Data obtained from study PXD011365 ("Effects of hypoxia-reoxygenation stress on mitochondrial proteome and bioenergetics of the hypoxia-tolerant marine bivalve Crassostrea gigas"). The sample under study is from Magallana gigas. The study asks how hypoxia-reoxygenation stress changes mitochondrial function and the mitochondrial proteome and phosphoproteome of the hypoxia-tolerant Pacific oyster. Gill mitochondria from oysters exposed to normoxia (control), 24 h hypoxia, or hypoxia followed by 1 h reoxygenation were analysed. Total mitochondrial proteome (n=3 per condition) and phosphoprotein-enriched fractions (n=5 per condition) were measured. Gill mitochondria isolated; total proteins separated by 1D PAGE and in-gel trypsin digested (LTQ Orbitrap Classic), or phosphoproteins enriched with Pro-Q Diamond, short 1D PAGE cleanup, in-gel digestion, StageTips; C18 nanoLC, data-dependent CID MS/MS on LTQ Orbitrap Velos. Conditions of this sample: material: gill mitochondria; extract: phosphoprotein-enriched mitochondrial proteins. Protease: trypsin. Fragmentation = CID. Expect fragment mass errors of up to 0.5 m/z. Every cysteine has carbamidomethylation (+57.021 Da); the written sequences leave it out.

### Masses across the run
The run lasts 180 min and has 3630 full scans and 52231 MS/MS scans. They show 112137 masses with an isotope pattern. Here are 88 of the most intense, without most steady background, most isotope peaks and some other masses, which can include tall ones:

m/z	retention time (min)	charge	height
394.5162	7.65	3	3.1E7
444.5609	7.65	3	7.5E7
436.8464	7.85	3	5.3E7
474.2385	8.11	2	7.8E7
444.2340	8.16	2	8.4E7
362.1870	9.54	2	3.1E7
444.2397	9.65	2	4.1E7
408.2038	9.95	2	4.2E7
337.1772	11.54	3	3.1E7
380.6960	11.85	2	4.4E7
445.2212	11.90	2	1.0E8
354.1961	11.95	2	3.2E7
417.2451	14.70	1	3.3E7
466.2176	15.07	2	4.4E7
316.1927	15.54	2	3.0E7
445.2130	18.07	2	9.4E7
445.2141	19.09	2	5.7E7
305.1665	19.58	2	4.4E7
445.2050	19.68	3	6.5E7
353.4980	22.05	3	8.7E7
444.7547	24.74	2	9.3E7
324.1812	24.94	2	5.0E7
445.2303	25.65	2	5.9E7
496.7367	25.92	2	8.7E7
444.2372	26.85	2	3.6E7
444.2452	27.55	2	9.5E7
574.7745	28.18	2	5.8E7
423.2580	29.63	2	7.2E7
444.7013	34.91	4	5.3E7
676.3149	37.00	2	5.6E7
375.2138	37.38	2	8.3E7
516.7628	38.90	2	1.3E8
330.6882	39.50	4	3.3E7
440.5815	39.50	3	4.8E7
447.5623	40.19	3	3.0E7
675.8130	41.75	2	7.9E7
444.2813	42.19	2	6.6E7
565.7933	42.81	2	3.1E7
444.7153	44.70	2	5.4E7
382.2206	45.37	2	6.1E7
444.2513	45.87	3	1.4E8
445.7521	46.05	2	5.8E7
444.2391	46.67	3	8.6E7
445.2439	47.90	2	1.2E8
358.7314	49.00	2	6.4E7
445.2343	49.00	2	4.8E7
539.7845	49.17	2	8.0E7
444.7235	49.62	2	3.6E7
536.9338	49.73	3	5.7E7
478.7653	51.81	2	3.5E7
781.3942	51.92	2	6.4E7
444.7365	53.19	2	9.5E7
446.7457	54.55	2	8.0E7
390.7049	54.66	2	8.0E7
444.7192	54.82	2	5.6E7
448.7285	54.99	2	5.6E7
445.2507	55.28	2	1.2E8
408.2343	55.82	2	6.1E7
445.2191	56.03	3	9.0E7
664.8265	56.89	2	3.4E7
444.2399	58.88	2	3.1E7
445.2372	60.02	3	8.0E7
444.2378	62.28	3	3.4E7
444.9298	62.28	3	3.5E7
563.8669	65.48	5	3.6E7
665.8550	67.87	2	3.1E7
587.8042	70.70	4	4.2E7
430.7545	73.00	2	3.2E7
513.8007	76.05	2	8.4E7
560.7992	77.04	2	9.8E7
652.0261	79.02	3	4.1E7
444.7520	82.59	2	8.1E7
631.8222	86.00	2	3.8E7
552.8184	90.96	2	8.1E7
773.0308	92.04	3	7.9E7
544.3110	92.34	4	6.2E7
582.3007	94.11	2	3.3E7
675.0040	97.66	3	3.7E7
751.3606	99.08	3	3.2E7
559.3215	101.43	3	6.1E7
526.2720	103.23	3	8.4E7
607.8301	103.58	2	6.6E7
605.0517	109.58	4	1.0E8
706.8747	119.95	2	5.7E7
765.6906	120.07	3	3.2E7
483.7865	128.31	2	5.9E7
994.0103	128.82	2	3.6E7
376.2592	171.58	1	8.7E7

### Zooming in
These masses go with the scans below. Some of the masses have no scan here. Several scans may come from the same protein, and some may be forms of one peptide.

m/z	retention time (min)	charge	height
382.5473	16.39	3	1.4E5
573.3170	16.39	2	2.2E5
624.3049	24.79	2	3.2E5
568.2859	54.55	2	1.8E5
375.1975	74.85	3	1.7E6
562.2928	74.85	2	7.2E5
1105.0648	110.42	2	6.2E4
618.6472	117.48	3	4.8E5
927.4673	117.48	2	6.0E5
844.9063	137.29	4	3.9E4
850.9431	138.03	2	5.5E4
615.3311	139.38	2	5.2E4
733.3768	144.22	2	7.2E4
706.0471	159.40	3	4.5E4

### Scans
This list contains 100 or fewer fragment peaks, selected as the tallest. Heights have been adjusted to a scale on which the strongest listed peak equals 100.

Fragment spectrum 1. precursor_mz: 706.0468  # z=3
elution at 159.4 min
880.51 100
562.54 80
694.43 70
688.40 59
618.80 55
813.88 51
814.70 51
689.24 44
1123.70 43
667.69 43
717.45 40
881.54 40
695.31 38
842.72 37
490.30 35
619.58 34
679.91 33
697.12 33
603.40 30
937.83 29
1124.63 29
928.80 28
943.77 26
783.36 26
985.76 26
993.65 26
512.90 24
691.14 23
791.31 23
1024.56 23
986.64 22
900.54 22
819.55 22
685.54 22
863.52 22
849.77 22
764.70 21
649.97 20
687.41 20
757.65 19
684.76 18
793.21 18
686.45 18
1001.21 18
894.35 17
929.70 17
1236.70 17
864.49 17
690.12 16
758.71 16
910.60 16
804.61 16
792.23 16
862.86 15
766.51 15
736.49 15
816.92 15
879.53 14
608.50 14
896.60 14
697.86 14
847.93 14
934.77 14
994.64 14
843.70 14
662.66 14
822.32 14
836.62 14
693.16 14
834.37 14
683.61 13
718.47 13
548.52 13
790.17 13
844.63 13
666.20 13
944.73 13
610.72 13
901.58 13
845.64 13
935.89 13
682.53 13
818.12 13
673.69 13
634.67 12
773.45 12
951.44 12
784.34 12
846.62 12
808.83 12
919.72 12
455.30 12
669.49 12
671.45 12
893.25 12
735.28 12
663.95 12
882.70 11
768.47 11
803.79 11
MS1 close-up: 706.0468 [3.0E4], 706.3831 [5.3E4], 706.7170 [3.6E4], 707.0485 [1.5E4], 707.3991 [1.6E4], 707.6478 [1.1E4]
Peak identities: 880.51 -> y8, 562.54 -> b10(2+), 618.80 -> b11(2+), 813.88 -> b14(2+), 1123.70 -> b10, 667.69 -> y12(2+), 717.45 -> y7, 881.54 -> y8 13C, 842.72 -> b15(2+), 490.30 -> y5, 603.40 -> y6, 937.83 -> y17(2+), 1124.63 -> b10 13C, 928.80 -> b17(2+) or y17-H2O(2+), 985.76 -> b18(2+), 512.90 -> b9(2+), 1024.56 -> b9, 757.65 -> b13(2+), 1236.70 -> b11, 766.51 -> b7-NH3, 879.53 -> b8-NH3, 896.60 -> b8, 718.47 -> y7 13C, 455.30 -> b4
Call: LEIVDNVIQVLYNLGDGNK (confidence 99%)
Protein: Neural-cadherin (CGI_10014372, K1Q7G7, Magallana gigas)

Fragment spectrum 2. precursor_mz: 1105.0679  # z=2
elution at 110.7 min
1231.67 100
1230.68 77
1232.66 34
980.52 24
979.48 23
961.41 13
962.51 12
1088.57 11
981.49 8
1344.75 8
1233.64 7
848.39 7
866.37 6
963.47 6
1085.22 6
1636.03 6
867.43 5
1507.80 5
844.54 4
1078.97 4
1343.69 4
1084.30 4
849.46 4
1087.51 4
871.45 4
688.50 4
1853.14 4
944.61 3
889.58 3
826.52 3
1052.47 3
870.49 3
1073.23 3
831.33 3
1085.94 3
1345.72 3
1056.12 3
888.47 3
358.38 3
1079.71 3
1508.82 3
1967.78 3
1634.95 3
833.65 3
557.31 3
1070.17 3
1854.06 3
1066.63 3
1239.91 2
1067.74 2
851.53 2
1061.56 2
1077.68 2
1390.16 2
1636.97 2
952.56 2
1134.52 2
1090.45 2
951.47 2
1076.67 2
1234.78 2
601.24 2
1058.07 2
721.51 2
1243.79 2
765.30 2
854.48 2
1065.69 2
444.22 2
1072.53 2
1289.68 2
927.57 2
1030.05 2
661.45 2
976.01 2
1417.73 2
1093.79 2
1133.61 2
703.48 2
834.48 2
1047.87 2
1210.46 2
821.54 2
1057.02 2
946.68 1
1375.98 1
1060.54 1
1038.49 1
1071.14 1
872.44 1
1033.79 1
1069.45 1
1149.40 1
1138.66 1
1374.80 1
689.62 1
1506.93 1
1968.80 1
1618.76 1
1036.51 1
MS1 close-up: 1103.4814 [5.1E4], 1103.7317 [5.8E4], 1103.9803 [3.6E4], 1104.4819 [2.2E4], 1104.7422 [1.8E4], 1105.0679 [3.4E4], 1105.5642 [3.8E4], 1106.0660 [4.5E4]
Peak identities: 1230.68 -> y11, 979.48 -> b8, 961.41 -> b8-H2O, 848.39 -> b7-H2O, 866.37 -> b7, 1343.69 -> y12, 358.38 -> y3, 1634.95 -> y14, 557.31 -> b5-H2O, 1061.56 -> y18(2+)
Call: SCITIQYIPPTDVSYINPK (confidence 99%)
Protein: Transmembrane protein 53 (A0A8W8LWQ5, Magallana gigas)

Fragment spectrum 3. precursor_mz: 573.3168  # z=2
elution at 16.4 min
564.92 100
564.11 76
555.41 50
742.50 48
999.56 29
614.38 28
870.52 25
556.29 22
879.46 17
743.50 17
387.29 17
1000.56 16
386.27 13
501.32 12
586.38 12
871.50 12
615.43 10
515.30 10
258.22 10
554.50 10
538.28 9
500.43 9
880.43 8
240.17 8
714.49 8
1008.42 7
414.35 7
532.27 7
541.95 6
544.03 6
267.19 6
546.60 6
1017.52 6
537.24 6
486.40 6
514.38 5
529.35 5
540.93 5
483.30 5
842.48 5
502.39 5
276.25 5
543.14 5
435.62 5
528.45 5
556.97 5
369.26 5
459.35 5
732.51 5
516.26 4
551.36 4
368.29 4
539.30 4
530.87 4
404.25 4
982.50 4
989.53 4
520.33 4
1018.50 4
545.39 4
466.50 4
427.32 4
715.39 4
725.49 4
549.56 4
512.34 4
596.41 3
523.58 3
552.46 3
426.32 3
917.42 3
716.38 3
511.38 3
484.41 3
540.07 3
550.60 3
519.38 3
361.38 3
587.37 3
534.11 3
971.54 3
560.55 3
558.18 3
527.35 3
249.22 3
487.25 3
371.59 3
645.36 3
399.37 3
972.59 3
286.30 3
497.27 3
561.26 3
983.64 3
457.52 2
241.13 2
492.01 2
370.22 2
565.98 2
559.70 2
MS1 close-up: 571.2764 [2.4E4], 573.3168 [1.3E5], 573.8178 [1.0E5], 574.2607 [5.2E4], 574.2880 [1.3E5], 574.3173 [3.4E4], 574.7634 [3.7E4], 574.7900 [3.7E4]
Peak identities: 564.11 -> precursor-H2O(2+), 742.50 -> b7, 999.56 -> b9, 614.38 -> b6, 870.52 -> b8, 743.50 -> b7 13C, 387.29 -> y3-NH3, 1000.56 -> b9 13C, 386.27 -> a4 or y3-H2O, 501.32 -> b5, 586.38 -> a6, 871.50 -> b8 13C, 615.43 -> b6 13C, 515.30 -> y4-NH3, 258.22 -> y2-H2O, 500.43 -> b9(2+), 532.27 -> y4, 483.30 -> b5-H2O, 502.39 -> b5 13C, 276.25 -> y2, 732.51 -> y6, 516.26 -> y4-NH3 13C, 404.25 -> y3, 982.50 -> b9-NH3, 989.53 -> y9, 725.49 -> b7-NH3, 596.41 -> b6-H2O, 645.36 -> y5, 983.64 -> b9-NH3 13C
Call: RGSLSIQQEK (confidence 99%)
Protein: Mitochondrial import receptor subunit TOM70 (A0A8W8KPE4, Magallana gigas)

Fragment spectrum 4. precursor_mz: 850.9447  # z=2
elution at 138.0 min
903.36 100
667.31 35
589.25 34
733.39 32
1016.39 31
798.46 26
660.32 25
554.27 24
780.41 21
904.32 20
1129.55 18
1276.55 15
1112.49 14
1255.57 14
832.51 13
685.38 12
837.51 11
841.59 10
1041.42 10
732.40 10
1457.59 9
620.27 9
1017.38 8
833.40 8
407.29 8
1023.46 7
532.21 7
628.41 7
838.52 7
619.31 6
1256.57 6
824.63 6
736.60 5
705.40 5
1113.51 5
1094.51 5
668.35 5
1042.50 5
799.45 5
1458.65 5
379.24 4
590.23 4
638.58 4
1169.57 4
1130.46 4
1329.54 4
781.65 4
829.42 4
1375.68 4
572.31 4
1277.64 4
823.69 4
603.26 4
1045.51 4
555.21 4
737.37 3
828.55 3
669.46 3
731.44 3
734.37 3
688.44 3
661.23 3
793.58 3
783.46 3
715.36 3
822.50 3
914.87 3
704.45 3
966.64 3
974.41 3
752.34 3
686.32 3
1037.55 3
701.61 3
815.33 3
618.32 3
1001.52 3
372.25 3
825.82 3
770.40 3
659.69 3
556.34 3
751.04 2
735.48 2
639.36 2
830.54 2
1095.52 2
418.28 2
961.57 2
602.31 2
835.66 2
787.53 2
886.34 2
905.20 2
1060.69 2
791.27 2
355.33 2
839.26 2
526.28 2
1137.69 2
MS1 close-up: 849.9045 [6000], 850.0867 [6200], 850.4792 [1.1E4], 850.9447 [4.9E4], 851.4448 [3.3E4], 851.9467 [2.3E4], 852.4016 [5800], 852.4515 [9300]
Peak identities: 903.36 -> y8, 667.31 -> b6-H2O, 589.25 -> y5, 1016.39 -> y9, 798.46 -> b7, 660.32 -> y6, 554.27 -> b5-H2O, 780.41 -> b7-H2O, 904.32 -> y8 13C, 1129.55 -> y10, 1276.55 -> y11, 1112.49 -> b10, 685.38 -> b6, 837.51 -> b8-H2O, 841.59 -> precursor-H2O(2+), 1041.42 -> b9, 1457.59 -> b13, 1017.38 -> y9 13C, 407.29 -> b4-H2O, 1023.46 -> b9-H2O, 532.21 -> y4, 838.52 -> b8-H2O 13C, 1113.51 -> b10 13C, 1094.51 -> b10-H2O, 668.35 -> b6-H2O 13C, 1042.50 -> b9 13C, 799.45 -> b7 13C, 1458.65 -> b13 13C, 590.23 -> y5 13C, 1169.57 -> b11, 1130.46 -> y10 13C, 1329.54 -> b12, 1375.68 -> y12, 1277.64 -> y11 13C, 555.21 -> b5-H2O 13C, 661.23 -> y6 13C, 686.32 -> b6 13C, 372.25 -> y3, 1095.52 -> b10-H2O 13C, 886.34 -> y8-NH3
Call: EPVVFLIGWAGCQPK (confidence 99%)
Protein: Transmembrane protein 53 (A0A8W8LWQ5, Magallana gigas)

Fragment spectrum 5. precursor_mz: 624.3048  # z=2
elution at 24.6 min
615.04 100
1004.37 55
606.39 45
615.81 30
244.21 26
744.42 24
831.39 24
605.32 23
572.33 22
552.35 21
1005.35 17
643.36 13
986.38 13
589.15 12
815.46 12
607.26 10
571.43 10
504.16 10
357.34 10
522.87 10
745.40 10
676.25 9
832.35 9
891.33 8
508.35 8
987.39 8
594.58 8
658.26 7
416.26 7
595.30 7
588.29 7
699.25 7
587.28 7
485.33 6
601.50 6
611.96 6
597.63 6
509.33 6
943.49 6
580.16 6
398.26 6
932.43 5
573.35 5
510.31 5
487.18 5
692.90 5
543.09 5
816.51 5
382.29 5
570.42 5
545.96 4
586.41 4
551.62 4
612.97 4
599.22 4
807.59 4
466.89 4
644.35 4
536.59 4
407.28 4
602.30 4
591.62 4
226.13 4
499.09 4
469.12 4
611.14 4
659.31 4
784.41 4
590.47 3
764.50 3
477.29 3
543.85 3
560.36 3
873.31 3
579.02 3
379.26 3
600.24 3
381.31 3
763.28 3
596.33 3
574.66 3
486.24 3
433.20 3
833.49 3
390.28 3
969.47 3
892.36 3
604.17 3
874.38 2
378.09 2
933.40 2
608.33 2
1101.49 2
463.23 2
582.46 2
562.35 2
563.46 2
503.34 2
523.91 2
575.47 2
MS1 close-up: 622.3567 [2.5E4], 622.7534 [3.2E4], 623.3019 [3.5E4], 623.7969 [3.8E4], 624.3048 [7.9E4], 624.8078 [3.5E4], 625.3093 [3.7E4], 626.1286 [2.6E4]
Peak identities: 615.04 -> precursor-H2O(2+), 1004.37 -> b10, 244.21 -> y2, 744.42 -> y7, 605.32 -> b6, 572.33 -> y5, 552.35 -> y10(2+), 1005.35 -> b10 13C, 643.36 -> y6, 986.38 -> b10-H2O, 815.46 -> y8, 504.16 -> b5, 357.34 -> y3, 745.40 -> y7 13C, 676.25 -> b7, 891.33 -> b9, 658.26 -> b7-H2O, 588.29 -> b6-NH3, 485.33 -> y4, 943.49 -> y9, 573.35 -> y5 13C, 487.18 -> b5-NH3, 816.51 -> y8 13C, 644.35 -> y6 13C, 226.13 -> y2-H2O, 873.31 -> b9-H2O, 763.28 -> b8, 433.20 -> b4, 892.36 -> b9 13C, 1101.49 -> b11
Call: GSCQATASQIPK (confidence 99%)
Protein: Neural-cadherin (CGI_10014372, K1Q7G7, Magallana gigas)

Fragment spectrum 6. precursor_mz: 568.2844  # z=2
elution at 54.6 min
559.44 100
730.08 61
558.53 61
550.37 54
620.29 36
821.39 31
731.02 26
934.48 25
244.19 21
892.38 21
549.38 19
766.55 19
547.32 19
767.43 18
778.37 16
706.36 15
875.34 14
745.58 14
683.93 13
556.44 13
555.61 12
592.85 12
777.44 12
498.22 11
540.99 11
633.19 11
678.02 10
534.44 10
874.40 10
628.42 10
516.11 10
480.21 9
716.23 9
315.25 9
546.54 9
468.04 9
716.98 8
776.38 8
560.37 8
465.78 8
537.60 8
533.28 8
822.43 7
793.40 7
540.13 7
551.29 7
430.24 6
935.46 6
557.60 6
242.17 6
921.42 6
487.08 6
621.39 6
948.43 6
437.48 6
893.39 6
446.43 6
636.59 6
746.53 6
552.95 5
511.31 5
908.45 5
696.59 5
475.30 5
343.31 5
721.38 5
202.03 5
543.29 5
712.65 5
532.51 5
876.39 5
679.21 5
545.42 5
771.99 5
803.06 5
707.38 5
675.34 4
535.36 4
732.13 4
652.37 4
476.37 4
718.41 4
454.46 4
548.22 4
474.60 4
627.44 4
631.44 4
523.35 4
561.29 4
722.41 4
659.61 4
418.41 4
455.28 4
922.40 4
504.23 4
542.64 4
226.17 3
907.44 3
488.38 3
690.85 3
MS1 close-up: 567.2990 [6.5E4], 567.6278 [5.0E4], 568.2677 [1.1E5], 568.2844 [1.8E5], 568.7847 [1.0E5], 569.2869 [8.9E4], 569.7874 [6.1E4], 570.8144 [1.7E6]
Peak identities: 559.44 -> precursor-H2O(2+), 821.39 -> y7, 934.48 -> y8, 244.19 -> y2, 892.38 -> b8, 706.36 -> y6, 875.34 -> b8-NH3, 874.40 -> b8-H2O, 315.25 -> b3, 776.38 -> b7-NH3, 822.43 -> y7 13C, 793.40 -> b7, 430.24 -> b4, 935.46 -> y8 13C, 893.39 -> b8 13C, 343.31 -> y3, 202.03 -> b2, 543.29 -> y5, 876.39 -> b8-NH3 13C, 707.38 -> y6 13C, 226.17 -> y2-H2O
Call: NSLDYEAVPK (confidence 95%)
Protein: Neural-cadherin (CGI_10014372, K1Q7G7, Magallana gigas)

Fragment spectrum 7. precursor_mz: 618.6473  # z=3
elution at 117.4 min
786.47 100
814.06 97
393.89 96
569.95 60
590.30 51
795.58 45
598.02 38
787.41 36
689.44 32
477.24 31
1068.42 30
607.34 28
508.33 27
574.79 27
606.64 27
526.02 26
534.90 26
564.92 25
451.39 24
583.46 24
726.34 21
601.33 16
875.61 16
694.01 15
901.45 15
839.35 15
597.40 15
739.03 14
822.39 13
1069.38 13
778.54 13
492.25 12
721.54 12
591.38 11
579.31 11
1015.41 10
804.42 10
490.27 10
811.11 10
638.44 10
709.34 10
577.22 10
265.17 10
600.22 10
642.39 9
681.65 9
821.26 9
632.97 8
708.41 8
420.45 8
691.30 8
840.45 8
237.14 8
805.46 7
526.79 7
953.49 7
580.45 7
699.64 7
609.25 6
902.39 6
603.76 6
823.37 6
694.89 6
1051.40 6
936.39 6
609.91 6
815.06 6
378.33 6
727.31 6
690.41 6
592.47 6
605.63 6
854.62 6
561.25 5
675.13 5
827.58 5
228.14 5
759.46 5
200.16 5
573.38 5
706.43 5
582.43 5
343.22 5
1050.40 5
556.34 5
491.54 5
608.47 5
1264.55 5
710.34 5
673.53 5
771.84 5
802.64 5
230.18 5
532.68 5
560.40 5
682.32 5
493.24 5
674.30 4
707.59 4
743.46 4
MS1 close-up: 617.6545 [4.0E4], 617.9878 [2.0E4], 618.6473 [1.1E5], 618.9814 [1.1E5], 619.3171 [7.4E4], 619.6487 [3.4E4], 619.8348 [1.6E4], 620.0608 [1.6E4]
Peak identities: 786.47 -> y7, 393.89 -> y7(2+), 590.30 -> y5, 795.58 -> y14(2+), 787.41 -> y7 13C, 689.44 -> y6 or b12(2+), 477.24 -> y4, 1068.42 -> b9, 508.33 -> y9(2+), 534.90 -> b9(2+), 564.92 -> y10(2+), 451.39 -> y8(2+), 583.46 -> b10(2+), 726.34 -> b6, 901.45 -> y8, 839.35 -> b7, 739.03 -> y13(2+), 822.39 -> b7-NH3, 1069.38 -> b9 13C, 492.25 -> b4, 591.38 -> y5 13C, 579.31 -> b5, 1015.41 -> y9, 811.11 -> b14(2+), 638.44 -> y11(2+), 709.34 -> b6-NH3, 265.17 -> b2, 632.97 -> b11(2+), 708.41 -> b6-H2O, 840.45 -> b7 13C, 237.14 -> a2, 953.49 -> b8, 902.39 -> y8 13C, 823.37 -> b7-NH3 13C, 936.39 -> b8-NH3, 378.33 -> b3, 727.31 -> b6 13C, 561.25 -> b5-H2O, 1264.55 -> b11, 710.34 -> b6-NH3 13C, 493.24 -> b4 13C
Call: TYLNSFLNDPVINESK (confidence 99%)
Protein: Mitochondrial import receptor subunit TOM70 (A0A8W8KPE4, Magallana gigas)

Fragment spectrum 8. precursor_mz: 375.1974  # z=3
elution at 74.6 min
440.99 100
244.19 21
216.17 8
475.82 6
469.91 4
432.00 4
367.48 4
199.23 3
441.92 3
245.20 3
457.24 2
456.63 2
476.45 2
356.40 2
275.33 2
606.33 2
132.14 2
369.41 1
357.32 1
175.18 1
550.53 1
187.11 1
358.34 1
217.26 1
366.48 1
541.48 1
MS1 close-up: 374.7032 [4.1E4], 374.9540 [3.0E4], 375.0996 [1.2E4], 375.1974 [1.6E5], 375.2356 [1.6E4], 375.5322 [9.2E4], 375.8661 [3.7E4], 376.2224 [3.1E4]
Peak identities: 440.99 -> y7(2+), 244.19 -> b2, 216.17 -> a2
Call: GWFTEIDKK (confidence 90%)
Protein: Cytochrome c1, heme protein, mitochondrial (CGI_10007734, K1QDZ5, Magallana gigas)

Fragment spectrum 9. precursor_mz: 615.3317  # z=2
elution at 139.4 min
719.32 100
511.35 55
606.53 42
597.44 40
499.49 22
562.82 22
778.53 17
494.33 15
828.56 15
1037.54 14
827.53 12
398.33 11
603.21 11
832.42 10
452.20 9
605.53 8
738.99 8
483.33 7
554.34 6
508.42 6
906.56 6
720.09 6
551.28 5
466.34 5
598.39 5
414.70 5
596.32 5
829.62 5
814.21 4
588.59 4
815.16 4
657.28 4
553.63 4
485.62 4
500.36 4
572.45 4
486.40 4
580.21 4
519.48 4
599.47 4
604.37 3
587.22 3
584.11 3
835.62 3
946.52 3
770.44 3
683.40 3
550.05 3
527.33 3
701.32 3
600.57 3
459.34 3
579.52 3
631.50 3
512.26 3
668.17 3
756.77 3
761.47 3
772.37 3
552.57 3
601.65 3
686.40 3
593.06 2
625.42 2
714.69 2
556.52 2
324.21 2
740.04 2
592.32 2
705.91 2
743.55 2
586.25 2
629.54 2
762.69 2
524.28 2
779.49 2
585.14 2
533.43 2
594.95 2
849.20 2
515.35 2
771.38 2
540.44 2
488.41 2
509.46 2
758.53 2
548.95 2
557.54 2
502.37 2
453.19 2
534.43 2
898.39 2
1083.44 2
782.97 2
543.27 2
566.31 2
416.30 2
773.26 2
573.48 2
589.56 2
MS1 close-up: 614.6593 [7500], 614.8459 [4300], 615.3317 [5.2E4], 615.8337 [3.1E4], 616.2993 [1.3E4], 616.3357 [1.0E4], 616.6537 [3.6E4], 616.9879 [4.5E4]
Peak identities: 719.32 -> y8, 511.35 -> b5, 606.53 -> precursor-H2O(2+), 778.53 -> b8, 494.33 -> b5-NH3, 1037.54 -> b11, 398.33 -> b4, 832.42 -> y9, 452.20 -> y5, 483.33 -> a5, 906.56 -> b10, 835.62 -> b9, 946.52 -> y10, 701.32 -> y8-H2O, 512.26 -> b5 13C, 761.47 -> b8-NH3, 324.21 -> y3, 779.49 -> b8 13C, 453.19 -> y5 13C
Call: LGINLPGLGAMSS (confidence 99%)
Protein: Mitochondrial import receptor subunit TOM70 (A0A8W8KPE4, Magallana gigas)

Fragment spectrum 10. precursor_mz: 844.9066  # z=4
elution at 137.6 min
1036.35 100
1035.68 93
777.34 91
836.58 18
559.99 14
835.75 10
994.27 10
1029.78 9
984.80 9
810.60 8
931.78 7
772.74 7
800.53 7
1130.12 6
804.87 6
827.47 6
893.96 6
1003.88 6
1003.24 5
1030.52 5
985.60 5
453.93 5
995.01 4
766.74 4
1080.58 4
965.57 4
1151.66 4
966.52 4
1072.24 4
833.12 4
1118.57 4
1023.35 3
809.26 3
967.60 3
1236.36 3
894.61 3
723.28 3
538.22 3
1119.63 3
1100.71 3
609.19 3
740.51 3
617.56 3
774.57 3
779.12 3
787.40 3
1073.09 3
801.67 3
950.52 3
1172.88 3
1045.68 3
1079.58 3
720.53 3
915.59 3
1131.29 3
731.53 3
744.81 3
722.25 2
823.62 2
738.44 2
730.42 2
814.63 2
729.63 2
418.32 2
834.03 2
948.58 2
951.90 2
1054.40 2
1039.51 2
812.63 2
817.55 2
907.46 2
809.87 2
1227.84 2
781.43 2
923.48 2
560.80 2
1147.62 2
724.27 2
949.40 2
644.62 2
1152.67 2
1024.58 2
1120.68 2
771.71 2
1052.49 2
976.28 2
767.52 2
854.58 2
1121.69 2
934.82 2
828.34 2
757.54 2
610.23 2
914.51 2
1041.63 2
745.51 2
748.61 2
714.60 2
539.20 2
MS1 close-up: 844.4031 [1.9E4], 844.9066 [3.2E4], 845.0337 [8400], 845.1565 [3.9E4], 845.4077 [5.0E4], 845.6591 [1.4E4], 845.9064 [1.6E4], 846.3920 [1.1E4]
Peak identities: 1035.68 -> y29(3+), 836.58 -> y22(3+), 559.99 -> y10(2+), 1118.57 -> y10, 1119.63 -> y10 13C
Call: SGQPGGTIGDFITDRLDDANLDPDAPPHDTLR (confidence 98%)
Protein: a variant or close relative of Neural-cadherin (CGI_10014372, K1Q7G7, Magallana gigas)

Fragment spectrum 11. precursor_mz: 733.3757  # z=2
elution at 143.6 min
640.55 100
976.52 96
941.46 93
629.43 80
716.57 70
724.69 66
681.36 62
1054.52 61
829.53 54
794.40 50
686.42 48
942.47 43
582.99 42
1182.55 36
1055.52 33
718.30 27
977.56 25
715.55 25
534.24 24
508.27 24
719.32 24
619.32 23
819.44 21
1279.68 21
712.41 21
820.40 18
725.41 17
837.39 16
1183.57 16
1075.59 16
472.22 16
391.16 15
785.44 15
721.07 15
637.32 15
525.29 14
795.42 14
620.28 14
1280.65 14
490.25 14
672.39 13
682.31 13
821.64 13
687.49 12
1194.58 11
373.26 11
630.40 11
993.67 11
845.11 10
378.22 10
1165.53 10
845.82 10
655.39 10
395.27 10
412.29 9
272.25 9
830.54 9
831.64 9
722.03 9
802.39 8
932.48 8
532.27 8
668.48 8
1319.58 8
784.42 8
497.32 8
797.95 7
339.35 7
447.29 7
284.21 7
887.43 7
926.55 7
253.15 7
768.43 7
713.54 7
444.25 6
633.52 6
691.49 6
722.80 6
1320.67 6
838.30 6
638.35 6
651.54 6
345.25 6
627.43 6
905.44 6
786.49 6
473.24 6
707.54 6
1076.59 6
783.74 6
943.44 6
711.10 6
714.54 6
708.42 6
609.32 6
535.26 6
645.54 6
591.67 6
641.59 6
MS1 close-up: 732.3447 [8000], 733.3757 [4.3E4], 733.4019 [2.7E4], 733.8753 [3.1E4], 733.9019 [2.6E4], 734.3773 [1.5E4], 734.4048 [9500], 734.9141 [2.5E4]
Peak identities: 640.55 -> y11(2+), 941.46 -> y8, 724.69 -> precursor-H2O(2+), 681.36 -> y6, 1054.52 -> y9, 794.40 -> y7, 942.47 -> y8 13C, 1182.55 -> y10, 1055.52 -> y9 13C, 534.24 -> y5, 508.27 -> b4-NH3, 1279.68 -> y11, 1183.57 -> y10 13C, 785.44 -> b6, 525.29 -> b4, 795.42 -> y7 13C, 1280.65 -> y11 13C, 672.39 -> b5, 682.31 -> y6 13C, 1165.53 -> y10-NH3, 655.39 -> b5-NH3, 412.29 -> b3, 932.48 -> b7, 1319.58 -> b11, 497.32 -> a4, 447.29 -> y4, 284.21 -> b2, 768.43 -> b6-NH3, 1320.67 -> b11 13C, 786.49 -> b6 13C, 535.26 -> y5 13C
Call: WPQLFIFSNADK (confidence 99%)
Protein: Transmembrane protein 53 (A0A8W8LWQ5, Magallana gigas)

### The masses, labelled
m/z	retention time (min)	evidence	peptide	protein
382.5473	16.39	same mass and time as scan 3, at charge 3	RGSLSIQQEK	Mitochondrial import receptor subunit TOM70 (A0A8W8KPE4)
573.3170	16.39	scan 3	RGSLSIQQEK	Mitochondrial import receptor subunit TOM70 (A0A8W8KPE4)
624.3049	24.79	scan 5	GSCQATASQIPK	Neural-cadherin (K1Q7G7)
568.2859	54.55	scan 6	NSLDYEAVPK	Neural-cadherin (K1Q7G7)
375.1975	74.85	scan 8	GWFTEIDKK	Cytochrome c1, heme protein, mitochondrial (K1QDZ5)
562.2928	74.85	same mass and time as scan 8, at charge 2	GWFTEIDKK	Cytochrome c1, heme protein, mitochondrial (K1QDZ5)
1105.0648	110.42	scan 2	SCITIQYIPPTDVSYINPK	Transmembrane protein 53 (A0A8W8LWQ5)
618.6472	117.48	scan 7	TYLNSFLNDPVINESK	Mitochondrial import receptor subunit TOM70 (A0A8W8KPE4)
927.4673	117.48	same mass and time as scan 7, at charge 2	TYLNSFLNDPVINESK	Mitochondrial import receptor subunit TOM70 (A0A8W8KPE4)
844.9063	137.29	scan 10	SGQPGGTIGDFITDRLDDANLDPDAPPHDTLR	a variant or close relative of Neural-cadherin (K1Q7G7)
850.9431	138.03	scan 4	EPVVFLIGWAGCQPK	Transmembrane protein 53 (A0A8W8LWQ5)
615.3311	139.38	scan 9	LGINLPGLGAMSS	Mitochondrial import receptor subunit TOM70 (A0A8W8KPE4)
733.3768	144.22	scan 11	WPQLFIFSNADK	Transmembrane protein 53 (A0A8W8LWQ5)
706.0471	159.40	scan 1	LEIVDNVIQVLYNLGDGNK	Neural-cadherin (K1Q7G7)

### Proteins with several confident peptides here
- Scans 1, 5, 6 and 10: 4 peptides of Neural-cadherin (CGI_10014372, K1Q7G7, Magallana gigas) or of its close relatives.
- Scans 2, 4 and 11: 3 peptides of Transmembrane protein 53 (A0A8W8LWQ5, Magallana gigas). These scans cover residues 37-51, 63-81 and 214-225 of its 294 residues.
- Scans 3, 7 and 9: 3 peptides of Mitochondrial import receptor subunit TOM70 (A0A8W8KPE4, Magallana gigas). These scans cover residues 236-251, 342-351 and 575-587 of its 587 residues.